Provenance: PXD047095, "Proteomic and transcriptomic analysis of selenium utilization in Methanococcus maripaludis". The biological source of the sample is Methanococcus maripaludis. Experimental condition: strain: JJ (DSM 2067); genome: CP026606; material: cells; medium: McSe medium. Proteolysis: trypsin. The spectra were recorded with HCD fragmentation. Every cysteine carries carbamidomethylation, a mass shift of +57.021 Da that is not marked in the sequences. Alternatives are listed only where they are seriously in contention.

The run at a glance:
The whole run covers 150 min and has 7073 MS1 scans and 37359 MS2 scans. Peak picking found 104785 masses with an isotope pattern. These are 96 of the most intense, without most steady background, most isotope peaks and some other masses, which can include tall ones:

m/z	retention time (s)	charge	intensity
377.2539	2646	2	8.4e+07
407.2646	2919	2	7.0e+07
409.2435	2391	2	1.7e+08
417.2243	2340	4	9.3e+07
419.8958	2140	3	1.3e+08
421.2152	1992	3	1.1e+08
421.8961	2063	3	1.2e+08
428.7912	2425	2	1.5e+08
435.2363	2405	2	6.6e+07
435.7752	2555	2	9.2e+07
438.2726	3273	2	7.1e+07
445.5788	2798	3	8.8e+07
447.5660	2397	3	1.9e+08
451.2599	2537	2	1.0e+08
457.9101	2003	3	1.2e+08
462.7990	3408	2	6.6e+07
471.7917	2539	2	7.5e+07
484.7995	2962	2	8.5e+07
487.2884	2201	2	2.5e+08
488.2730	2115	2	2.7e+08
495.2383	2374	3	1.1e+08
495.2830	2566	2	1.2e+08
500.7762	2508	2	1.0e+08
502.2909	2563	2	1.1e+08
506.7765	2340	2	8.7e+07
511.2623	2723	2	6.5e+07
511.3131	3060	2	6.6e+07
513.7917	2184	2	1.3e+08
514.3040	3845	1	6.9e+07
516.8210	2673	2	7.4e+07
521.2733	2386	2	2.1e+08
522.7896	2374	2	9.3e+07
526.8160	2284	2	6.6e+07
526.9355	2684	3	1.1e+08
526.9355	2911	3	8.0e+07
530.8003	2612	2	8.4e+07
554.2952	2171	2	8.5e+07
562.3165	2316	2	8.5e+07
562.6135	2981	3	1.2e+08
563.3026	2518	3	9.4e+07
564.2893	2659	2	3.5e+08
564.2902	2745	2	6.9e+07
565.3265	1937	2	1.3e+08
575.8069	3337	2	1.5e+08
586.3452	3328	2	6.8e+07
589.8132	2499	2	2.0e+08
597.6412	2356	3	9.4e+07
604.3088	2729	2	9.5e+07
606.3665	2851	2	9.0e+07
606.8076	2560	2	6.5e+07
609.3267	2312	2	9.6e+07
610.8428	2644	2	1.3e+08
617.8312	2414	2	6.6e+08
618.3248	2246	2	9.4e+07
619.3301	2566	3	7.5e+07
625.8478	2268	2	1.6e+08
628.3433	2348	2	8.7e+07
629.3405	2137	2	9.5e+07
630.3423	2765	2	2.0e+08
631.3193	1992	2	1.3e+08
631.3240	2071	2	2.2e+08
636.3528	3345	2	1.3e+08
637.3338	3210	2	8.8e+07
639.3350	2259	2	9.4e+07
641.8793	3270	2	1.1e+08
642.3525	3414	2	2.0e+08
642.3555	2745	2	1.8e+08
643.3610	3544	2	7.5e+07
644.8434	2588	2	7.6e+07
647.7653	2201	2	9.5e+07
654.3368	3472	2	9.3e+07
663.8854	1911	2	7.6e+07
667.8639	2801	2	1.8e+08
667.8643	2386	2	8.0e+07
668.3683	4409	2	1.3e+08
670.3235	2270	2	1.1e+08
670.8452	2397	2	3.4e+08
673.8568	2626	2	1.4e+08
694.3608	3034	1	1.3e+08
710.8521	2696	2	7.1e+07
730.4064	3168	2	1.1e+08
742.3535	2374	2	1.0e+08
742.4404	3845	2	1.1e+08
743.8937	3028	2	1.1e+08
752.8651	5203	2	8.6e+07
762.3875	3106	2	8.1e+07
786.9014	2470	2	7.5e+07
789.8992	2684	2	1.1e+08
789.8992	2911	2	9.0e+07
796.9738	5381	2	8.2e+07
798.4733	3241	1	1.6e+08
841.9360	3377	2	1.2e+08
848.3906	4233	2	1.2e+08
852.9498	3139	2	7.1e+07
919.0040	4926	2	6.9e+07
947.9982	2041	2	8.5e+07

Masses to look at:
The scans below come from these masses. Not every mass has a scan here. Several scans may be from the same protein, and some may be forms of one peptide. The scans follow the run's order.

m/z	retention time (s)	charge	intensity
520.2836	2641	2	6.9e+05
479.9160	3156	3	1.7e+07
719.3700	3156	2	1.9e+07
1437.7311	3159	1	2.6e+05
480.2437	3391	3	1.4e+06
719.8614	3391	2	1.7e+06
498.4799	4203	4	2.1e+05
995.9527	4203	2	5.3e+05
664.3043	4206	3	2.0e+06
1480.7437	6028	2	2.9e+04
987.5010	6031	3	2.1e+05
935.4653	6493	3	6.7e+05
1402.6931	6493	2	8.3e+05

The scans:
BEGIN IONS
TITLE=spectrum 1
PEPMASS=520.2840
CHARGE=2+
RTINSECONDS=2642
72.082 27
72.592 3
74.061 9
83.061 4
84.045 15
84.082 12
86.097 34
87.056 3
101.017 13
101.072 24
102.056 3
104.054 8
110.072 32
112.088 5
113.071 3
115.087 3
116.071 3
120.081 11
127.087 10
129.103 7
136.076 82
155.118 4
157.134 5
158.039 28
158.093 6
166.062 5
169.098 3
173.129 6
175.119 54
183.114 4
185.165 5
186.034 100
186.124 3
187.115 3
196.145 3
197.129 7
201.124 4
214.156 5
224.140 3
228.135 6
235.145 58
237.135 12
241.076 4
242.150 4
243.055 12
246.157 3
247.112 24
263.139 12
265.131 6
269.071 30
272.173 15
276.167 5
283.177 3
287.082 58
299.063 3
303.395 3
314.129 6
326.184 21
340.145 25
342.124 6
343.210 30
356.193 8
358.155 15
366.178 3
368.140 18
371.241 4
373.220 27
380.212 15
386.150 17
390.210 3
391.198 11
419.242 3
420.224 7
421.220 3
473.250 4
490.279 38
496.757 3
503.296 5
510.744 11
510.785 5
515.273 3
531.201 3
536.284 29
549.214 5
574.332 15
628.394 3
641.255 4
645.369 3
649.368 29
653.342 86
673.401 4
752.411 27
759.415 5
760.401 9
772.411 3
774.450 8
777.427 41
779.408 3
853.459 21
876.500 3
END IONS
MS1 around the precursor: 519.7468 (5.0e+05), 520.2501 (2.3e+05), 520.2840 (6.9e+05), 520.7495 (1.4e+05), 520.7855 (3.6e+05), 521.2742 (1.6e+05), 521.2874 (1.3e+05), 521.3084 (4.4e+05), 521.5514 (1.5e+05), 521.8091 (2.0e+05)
Putative peptide: YVQLYPTR (99%)
Source protein: DUF2193 domain-containing protein (HNP85_000665, A0A8T4CPJ8)
Peak labels: 72.082 [imm. V] | 74.061 [imm. T] | 84.045 [imm. Q-NH3] | 86.097 [imm. L/I] | 101.072 [imm. Q] | 112.088 [imm. R-NH3] | 136.076 [imm. Y] | 158.093 [y1-NH3] | 175.119 [y1] | 235.145 [a2] | 263.139 [b2] | 276.167 [y2] | 356.193 [y3-NH3] | 373.220 [y3] | 380.212 [y6-H2O++] | 391.198 [b3] | 536.284 [y4] | 649.368 [y5] | 759.415 [y6-H2O] | 760.401 [y6-NH3] | 777.427 [y6] | 876.500 [y7]

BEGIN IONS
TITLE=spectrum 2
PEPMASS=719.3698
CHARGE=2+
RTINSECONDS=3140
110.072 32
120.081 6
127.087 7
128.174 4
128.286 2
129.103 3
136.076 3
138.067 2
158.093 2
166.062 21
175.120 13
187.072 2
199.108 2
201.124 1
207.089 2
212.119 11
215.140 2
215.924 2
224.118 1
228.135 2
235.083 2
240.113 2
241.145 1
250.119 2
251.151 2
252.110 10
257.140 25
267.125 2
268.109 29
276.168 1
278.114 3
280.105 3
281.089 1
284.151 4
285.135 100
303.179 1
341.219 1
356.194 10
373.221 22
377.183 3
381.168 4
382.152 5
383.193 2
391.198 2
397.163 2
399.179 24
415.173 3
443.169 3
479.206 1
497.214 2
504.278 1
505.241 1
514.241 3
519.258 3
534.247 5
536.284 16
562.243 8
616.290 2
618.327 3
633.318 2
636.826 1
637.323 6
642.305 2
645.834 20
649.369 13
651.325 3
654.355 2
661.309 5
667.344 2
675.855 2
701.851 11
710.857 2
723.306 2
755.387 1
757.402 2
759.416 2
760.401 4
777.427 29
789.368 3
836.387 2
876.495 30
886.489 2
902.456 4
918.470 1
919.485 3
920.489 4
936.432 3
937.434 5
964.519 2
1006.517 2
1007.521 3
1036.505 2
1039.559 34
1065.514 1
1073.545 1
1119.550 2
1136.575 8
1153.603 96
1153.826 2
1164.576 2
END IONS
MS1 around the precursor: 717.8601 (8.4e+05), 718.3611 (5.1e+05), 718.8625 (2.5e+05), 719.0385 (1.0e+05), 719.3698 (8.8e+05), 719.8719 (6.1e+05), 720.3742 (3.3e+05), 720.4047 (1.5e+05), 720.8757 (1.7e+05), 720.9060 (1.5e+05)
Against scan 1, this peptide measures about 398.17 Da heavier. The peaks in common include scan 1's y1, y2, y3, y4, y5, y6 and y7. Moved by the same mass: scan 1's b2 to 661.309 (b5 here), b3 to 789.368 (b6 here).
Putative peptide: FHNYVQLYPTR (99%)
Source protein: DUF2193 domain-containing protein (HNP85_000665, A0A8T4CPJ8)
Peak labels: 110.072 [imm. H] | 120.081 [imm. F] | 136.076 [imm. Y] | 158.093 [y1-NH3] | 175.120 [y1] | 199.108 [int PT] | 228.135 [int VQ] | 250.119 [int NY-CO] | 252.110 [int HN] | 257.140 [a2] | 267.125 [b2-H2O] | 276.168 [y2] | 278.114 [int NY] | 285.135 [b2] | 341.219 [int VQL] | 356.194 [y3-NH3] | 373.221 [y3] | 377.183 [int NYV] | 381.168 [b3-H2O] | 382.152 [b3-NH3] | 391.198 [int YVQ] | 399.179 [b3] | 415.173 [int HNY] | 505.241 [int NYVQ] | 514.241 [int HNYV] | 519.258 [y4-NH3] | 534.247 [a4] | 536.284 [y4] | 562.243 [b4] | 633.318 [a5] | 636.826 [y10-H2O++] | 637.323 [y10-NH3++] | 645.834 [y10++] | 649.369 [y5] | 661.309 [b5] | 710.857 [precursor-NH3++] | 759.416 [y6-H2O] | 760.401 [y6-NH3] | 777.427 [y6] | 789.368 [b6] | 876.495 [y7] | 902.456 [b7] | 1039.559 [y8] | 1065.514 [b8] | 1136.575 [y9-NH3] | 1153.603 [y9]

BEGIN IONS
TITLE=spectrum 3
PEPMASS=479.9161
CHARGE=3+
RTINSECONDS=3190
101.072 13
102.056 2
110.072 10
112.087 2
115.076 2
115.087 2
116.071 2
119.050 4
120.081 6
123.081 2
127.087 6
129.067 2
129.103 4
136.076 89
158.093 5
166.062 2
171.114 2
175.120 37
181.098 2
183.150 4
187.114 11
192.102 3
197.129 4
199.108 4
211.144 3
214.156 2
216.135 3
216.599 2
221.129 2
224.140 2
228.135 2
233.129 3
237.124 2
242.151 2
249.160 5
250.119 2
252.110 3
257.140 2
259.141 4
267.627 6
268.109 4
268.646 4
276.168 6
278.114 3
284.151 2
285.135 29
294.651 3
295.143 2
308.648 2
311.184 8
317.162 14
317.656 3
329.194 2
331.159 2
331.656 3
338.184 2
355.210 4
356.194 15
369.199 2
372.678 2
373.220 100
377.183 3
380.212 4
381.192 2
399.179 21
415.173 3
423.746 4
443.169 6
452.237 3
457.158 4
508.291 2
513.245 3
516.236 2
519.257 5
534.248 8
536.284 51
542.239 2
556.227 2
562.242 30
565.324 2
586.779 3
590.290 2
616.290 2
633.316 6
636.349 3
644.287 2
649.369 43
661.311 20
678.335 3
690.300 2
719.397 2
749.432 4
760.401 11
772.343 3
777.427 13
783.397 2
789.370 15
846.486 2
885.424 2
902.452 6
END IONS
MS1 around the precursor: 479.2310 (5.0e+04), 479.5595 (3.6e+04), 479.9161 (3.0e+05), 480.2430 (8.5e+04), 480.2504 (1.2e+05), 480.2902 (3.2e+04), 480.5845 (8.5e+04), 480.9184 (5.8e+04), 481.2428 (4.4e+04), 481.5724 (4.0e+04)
Same neutral mass as scan 2, in a different charge state. Recurring here: scan 2's b6, b7, y1, y2, y3, y4, y5 and y6.
Putative peptide: FHNYVQLYPTR (99%)
Source protein: DUF2193 domain-containing protein (HNP85_000665, A0A8T4CPJ8)
Peak labels: 101.072 [imm. Q] | 110.072 [imm. H] | 112.087 [imm. R-NH3] | 120.081 [imm. F] | 136.076 [imm. Y] | 158.093 [y1-NH3] | 171.114 [int PT-CO] | 175.120 [y1] | 181.098 [int PT-H2O] | 187.114 [y3++] | 199.108 [int PT] | 214.156 [int QL-CO] | 228.135 [int VQ] | 242.151 [int QL] | 250.119 [int NY-CO] | 252.110 [int HN] | 257.140 [a2] | 259.141 [y2-NH3] | 268.646 [y4++] | 276.168 [y2] | 278.114 [int NY] | 285.135 [b2] | 331.159 [b5++] | 355.210 [y3-H2O] | 356.194 [y3-NH3] | 373.220 [y3] | 377.183 [int NYV] | 380.212 [y6-H2O++] | 399.179 [b3] | 415.173 [int HNY] | 519.257 [y4-NH3] | 534.248 [a4] | 536.284 [y4] | 562.242 [b4] | 633.316 [a5] | 644.287 [b5-NH3] | 649.369 [y5] | 661.311 [b5] | 760.401 [y6-NH3] | 772.343 [b6-NH3] | 777.427 [y6] | 789.370 [b6] | 885.424 [b7-NH3] | 902.452 [b7]

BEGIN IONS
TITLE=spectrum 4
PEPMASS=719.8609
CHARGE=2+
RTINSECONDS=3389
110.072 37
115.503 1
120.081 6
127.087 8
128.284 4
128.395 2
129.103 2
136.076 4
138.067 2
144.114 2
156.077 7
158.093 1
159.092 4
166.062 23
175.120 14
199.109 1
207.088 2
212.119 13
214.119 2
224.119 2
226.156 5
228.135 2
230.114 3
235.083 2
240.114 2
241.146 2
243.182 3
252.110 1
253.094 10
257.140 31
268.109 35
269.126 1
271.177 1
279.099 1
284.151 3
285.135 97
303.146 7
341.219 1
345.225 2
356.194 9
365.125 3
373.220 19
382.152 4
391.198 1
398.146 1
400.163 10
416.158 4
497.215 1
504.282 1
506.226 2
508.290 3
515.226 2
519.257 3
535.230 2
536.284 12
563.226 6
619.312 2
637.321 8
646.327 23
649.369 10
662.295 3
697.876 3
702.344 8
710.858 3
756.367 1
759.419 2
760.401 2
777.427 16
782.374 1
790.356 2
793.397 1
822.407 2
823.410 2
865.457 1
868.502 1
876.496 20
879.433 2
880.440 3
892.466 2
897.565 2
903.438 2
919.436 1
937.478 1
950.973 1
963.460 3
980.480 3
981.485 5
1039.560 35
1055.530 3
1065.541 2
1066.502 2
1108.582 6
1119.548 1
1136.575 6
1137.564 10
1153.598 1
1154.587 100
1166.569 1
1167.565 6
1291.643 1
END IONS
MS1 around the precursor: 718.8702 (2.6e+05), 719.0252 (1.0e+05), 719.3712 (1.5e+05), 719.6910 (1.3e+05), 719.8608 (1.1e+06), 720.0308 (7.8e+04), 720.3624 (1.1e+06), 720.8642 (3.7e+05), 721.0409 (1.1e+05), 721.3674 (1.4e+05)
Against scan 3, the neutral mass is about 0.98 Da heavier. Recurring here: scan 3's b2, y1, y3, y4, y5 and y6. Moved by the same mass: that scan's b3 to 400.163, b4 to 563.226, b5 to 662.295, b6 to 790.356, b7 to 903.438.
Putative peptide: FHN(+0.98)YVQLYPTR (99%)
Source protein: DUF2193 domain-containing protein (HNP85_000665, A0A8T4CPJ8)
Peak labels: 110.072 [imm. H] | 120.081 [imm. F] | 136.076 [imm. Y] | 158.093 [y1-NH3] | 175.120 [y1] | 199.109 [int PT] | 228.135 [int VQ] | 253.094 [int HN(+0.98)] | 257.140 [a2] | 279.099 [int N(+0.98)Y] | 285.135 [b2] | 341.219 [int VQL] | 356.194 [y3-NH3] | 373.220 [y3] | 382.152 [b3-H2O] | 391.198 [int YVQ] | 400.163 [b3] | 416.158 [int HN(+0.98)Y] | 504.282 [int YVQL] | 506.226 [int N(+0.98)YVQ] | 515.226 [int HN(+0.98)YV] | 519.257 [y4-NH3] | 535.230 [a4] | 536.284 [y4] | 563.226 [b4] | 637.321 [y10-H2O++] | 646.327 [y10++] | 649.369 [y5] | 662.295 [b5] | 710.858 [precursor-H2O++] | 759.419 [y6-H2O] | 760.401 [y6-NH3] | 777.427 [y6] | 790.356 [b6] | 876.496 [y7] | 903.438 [b7] | 1039.560 [y8] | 1066.502 [b8] | 1136.575 [y9-H2O] | 1137.564 [y9-NH3] | 1154.587 [y9] | 1291.643 [y10]

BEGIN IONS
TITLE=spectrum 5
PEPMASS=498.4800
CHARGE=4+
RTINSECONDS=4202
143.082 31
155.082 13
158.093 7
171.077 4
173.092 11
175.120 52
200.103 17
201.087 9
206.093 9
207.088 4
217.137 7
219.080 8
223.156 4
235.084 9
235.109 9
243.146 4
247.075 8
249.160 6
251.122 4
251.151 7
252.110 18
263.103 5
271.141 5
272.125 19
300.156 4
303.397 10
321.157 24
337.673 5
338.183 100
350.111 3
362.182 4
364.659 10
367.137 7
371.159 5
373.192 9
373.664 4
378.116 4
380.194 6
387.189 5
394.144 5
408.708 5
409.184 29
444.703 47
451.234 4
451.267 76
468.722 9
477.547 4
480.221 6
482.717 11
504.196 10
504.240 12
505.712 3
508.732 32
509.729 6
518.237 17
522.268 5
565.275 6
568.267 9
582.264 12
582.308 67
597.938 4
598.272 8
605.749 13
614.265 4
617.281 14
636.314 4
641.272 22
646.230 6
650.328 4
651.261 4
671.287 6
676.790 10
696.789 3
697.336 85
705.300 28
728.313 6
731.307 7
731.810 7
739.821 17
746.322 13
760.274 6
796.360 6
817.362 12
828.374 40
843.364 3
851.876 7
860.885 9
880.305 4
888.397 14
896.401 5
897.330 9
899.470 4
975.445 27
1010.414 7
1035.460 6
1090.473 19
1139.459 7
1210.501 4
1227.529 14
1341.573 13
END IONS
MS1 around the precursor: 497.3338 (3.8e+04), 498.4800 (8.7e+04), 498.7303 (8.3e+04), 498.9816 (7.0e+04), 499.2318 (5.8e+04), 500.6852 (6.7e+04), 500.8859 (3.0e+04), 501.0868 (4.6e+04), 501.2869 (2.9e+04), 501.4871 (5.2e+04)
Putative peptide: GAAAELHNHDFMDMIYR (99%)
Source protein: DUF2193 domain-containing protein (HNP85_000665, A0A8T4CPJ8)
Peak labels: 143.082 [int AA] | 158.093 [y1-NH3] | 173.092 [int AE-CO] | 175.120 [y1] | 200.103 [b3] | 201.087 [int AE] | 219.080 [int MD-CO] | 223.156 [int LH-CO] | 235.109 [int DF-CO] | 243.146 [a4] | 247.075 [int MD] | 251.151 [int LH] | 252.110 [int HN] | 263.103 [int DF] | 271.141 [b4] | 272.125 [int AAE] | 321.157 [y2-NH3] | 338.183 [y2] | 362.182 [int ELH-H2O] | 367.137 [int NHD] | 378.116 [int MDM] | 380.194 [int ELH] | 394.144 [int DFM] | 451.234 [int AELH] | 451.267 [y3] | 504.196 [int HNHD] | 508.732 [b10++] | 582.264 [b11++] | 582.308 [y4] | 597.938 [y14+++] | 598.272 [y14+++ 13C] | 614.265 [y9++] | 650.328 [b7] | 671.287 [y10++] | 696.789 [b13-NH3++] | 697.336 [y5] | 705.300 [b13++] | 731.307 [y11-NH3++] | 731.810 [y11-NH3++ 13C] | 739.821 [y11++] | 796.360 [y12++] | 828.374 [y6] | 851.876 [y13-H2O++] | 860.885 [y13++] | 896.401 [y14++] | 975.445 [y7] | 1090.473 [y8] | 1210.501 [y9-NH3] | 1227.529 [y9] | 1341.573 [y10]

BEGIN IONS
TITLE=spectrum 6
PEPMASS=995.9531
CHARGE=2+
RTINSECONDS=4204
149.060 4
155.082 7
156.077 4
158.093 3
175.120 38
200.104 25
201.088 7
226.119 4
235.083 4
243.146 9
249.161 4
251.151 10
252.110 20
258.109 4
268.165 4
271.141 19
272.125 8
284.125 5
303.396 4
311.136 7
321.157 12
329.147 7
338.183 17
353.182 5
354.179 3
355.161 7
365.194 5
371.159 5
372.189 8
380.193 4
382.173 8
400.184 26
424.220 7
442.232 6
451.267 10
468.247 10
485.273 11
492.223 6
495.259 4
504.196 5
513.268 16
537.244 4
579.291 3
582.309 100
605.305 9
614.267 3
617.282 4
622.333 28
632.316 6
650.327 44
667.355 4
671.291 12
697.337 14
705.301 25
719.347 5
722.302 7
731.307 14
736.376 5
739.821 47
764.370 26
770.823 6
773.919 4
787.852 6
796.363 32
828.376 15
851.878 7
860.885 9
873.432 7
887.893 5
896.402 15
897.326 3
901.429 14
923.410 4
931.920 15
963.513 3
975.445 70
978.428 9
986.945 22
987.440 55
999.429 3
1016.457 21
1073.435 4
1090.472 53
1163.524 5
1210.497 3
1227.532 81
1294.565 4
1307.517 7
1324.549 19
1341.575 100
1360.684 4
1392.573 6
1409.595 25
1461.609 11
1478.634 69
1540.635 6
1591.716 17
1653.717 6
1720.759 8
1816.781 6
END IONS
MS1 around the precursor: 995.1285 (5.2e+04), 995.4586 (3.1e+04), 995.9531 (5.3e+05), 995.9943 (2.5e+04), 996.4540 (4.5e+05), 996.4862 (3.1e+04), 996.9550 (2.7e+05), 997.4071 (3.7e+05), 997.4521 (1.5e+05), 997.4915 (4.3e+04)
Same neutral mass as scan 5, at another charge and at about the same time. Shared peaks include scan 5's y9, y9++, y10, y10++, y11++, y12++, y13++ and y14++.
Putative peptide: GAAAELHNHDFMDMIYR (99%)
Source protein: DUF2193 domain-containing protein (HNP85_000665, A0A8T4CPJ8)
Peak labels: 158.093 [y1-NH3] | 175.120 [y1] | 200.104 [b3] | 201.088 [int AE] | 243.146 [a4] | 251.151 [int LH] | 252.110 [int HN] | 271.141 [b4] | 272.125 [int AAE] | 321.157 [y2-NH3] | 338.183 [y2] | 365.194 [int LHN] | 372.189 [a5] | 380.193 [int ELH] | 382.173 [b5-H2O] | 400.184 [b5] | 451.267 [y3] | 485.273 [a6] | 495.259 [b6-H2O] | 504.196 [int HNHD] | 513.268 [b6] | 582.309 [y4] | 614.267 [y9++] | 622.333 [a7] | 632.316 [b7-H2O] | 650.327 [b7] | 671.291 [y10++] | 697.337 [y5] | 705.301 [b13++] | 731.307 [y11-NH3++] | 736.376 [a8] | 739.821 [y11++] | 764.370 [b8] | 770.823 [b14++] | 787.852 [y12-NH3++] | 796.363 [y12++] | 828.376 [y6] | 851.878 [y13-H2O++] | 860.885 [y13++] | 873.432 [a9] | 887.893 [y14-NH3++] | 896.402 [y14++] | 901.429 [b9] | 923.410 [y15-NH3++] | 931.920 [y15++] | 975.445 [y7] | 986.945 [precursor-H2O++] | 987.440 [precursor-NH3++] | 999.429 [b10-NH3] | 1016.457 [b10] | 1090.472 [y8] | 1163.524 [b11] | 1210.497 [y9-NH3] | 1227.532 [y9] | 1294.565 [b12] | 1324.549 [y10-NH3] | 1341.575 [y10] | 1392.573 [b13-NH3] | 1409.595 [b13] | 1461.609 [y11-NH3] | 1478.634 [y11] | 1540.635 [b14] | 1591.716 [y12] | 1653.717 [b15] | 1720.759 [y13] | 1816.781 [b16]

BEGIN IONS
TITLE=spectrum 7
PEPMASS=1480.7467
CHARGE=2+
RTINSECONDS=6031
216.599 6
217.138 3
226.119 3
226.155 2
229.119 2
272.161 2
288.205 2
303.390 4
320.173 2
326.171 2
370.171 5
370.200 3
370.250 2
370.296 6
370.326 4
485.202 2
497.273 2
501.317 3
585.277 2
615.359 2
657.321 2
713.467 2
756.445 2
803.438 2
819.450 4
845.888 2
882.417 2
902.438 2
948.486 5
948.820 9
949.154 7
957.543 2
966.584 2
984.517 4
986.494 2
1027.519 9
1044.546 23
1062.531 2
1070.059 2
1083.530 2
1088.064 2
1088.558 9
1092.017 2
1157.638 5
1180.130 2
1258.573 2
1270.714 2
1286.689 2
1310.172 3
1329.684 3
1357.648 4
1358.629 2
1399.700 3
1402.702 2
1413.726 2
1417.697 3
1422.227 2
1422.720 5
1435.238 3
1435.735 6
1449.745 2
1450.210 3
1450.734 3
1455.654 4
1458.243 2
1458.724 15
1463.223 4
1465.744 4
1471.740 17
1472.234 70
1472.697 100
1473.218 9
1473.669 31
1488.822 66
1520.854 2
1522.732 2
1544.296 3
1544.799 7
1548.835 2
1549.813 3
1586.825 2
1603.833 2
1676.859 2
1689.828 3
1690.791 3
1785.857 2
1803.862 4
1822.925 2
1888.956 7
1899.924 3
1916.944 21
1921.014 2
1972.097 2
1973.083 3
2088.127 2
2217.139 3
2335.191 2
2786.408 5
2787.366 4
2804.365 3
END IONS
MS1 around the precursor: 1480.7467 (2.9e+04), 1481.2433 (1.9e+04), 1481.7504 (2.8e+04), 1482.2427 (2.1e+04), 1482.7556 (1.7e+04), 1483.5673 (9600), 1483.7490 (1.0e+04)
Putative peptide: RYGGFYGPTCVVDFALIPGSTSNIVNR (99%)
Source protein: DUF2193 domain-containing protein (HNP85_000665, A0A8T4CPJ8)
Peak labels: 320.173 [b2] | 501.317 [y4] | 615.359 [y5] | 803.438 [y7] | 845.888 [b15++] | 902.438 [b16++] | 1027.519 [y10-NH3] | 1044.546 [y10] | 1157.638 [y11] | 1258.573 [b11] | 1270.714 [y12] | 1357.648 [b12] | 1402.702 [y26++] | 1455.654 [b13-NH3] | 1471.740 [precursor-H2O++] | 1472.234 [precursor-NH3++] | 1488.822 [y14] | 1586.825 [y15-NH3] | 1603.833 [y15] | 1690.791 [b15] | 1785.857 [b16-H2O] | 1803.862 [b16] | 1888.956 [a17] | 1899.924 [b17-NH3] | 1916.944 [b17] | 2217.139 [y21] | 2786.408 [b26] | 2787.366 [y26-NH3] | 2804.365 [y26]

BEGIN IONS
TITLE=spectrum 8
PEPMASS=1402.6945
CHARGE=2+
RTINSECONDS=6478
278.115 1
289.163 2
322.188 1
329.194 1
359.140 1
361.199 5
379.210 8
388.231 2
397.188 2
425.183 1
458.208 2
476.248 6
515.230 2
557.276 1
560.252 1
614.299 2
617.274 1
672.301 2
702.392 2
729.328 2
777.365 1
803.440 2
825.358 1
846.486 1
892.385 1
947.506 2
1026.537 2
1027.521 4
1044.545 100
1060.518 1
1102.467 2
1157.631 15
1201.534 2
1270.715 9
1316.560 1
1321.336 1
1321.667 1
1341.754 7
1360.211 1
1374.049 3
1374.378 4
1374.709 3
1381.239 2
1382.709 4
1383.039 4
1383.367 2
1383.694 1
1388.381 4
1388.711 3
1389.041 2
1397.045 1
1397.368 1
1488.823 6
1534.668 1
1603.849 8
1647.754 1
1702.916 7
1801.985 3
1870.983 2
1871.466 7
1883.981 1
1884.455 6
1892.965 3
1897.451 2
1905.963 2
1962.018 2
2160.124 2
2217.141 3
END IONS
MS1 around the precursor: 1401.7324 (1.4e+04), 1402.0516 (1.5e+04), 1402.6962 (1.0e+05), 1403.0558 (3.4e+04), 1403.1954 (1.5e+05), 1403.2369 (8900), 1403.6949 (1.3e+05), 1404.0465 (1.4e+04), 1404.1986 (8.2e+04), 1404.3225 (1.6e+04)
Compared with scan 7, this peptide measures about 156.10 Da lighter. Recurring here: that scan's y7, y10, y11, y12, y14, y15 and y21. Shifted by that mass: scan 7's b11 to 1102.467 (b10 here), b12 to 1201.534 (b11 here), b15 to 1534.668 (b14 here), b16 to 1647.754 (b15 here).
Putative peptide: YGGFYGPTCVVDFALIPGSTSNIVNR (99%)
Source protein: DUF2193 domain-containing protein (HNP85_000665, A0A8T4CPJ8)
Peak labels: 278.115 [b3] | 289.163 [y2] | 359.140 [int PTC] | 388.231 [y3] | 397.188 [a4] | 425.183 [b4] | 458.208 [int PTCV] | 557.276 [int PTCVV] | 672.301 [int PTCVVD] | 702.392 [y6] | 803.440 [y7] | 825.358 [b8-H2O] | 1026.537 [y10-H2O] | 1027.521 [y10-NH3] | 1044.545 [y10] | 1102.467 [b10] | 1157.631 [y11] | 1201.534 [b11] | 1270.715 [y12] | 1316.560 [b12] | 1341.754 [y13] | 1488.823 [y14] | 1534.668 [b14] | 1603.849 [y15] | 1647.754 [b15] | 1702.916 [y16] | 1801.985 [y17] | 1962.018 [y18] | 2160.124 [y20] | 2217.141 [y21]

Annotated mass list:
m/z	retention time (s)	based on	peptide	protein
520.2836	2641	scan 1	YVQLYPTR	DUF2193 domain-containing protein (A0A8T4CPJ8)
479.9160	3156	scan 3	FHNYVQLYPTR	DUF2193 domain-containing protein (A0A8T4CPJ8)
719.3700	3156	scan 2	FHNYVQLYPTR	DUF2193 domain-containing protein (A0A8T4CPJ8)
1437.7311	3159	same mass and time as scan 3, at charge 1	FHNYVQLYPTR	DUF2193 domain-containing protein (A0A8T4CPJ8)
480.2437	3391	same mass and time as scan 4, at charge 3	FHN(+0.98)YVQLYPTR	DUF2193 domain-containing protein (A0A8T4CPJ8)
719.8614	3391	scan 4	FHN(+0.98)YVQLYPTR	DUF2193 domain-containing protein (A0A8T4CPJ8)
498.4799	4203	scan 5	GAAAELHNHDFMDMIYR	DUF2193 domain-containing protein (A0A8T4CPJ8)
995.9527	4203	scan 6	GAAAELHNHDFMDMIYR	DUF2193 domain-containing protein (A0A8T4CPJ8)
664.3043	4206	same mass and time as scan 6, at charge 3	GAAAELHNHDFMDMIYR	DUF2193 domain-containing protein (A0A8T4CPJ8)
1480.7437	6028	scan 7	RYGGFYGPTCVVDFALIPGSTSNIVNR	DUF2193 domain-containing protein (A0A8T4CPJ8)
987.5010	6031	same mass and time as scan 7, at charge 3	RYGGFYGPTCVVDFALIPGSTSNIVNR	DUF2193 domain-containing protein (A0A8T4CPJ8)
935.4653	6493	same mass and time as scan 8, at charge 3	YGGFYGPTCVVDFALIPGSTSNIVNR	DUF2193 domain-containing protein (A0A8T4CPJ8)
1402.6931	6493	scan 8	YGGFYGPTCVVDFALIPGSTSNIVNR	DUF2193 domain-containing protein (A0A8T4CPJ8)

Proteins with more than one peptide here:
- Scans 1, 2, 3, 4, 5, 6, 7 and 8: 5 peptides of DUF2193 domain-containing protein (HNP85_000665, A0A8T4CPJ8). These scans cover residues 130-156 and 353-380 of its 499 residues.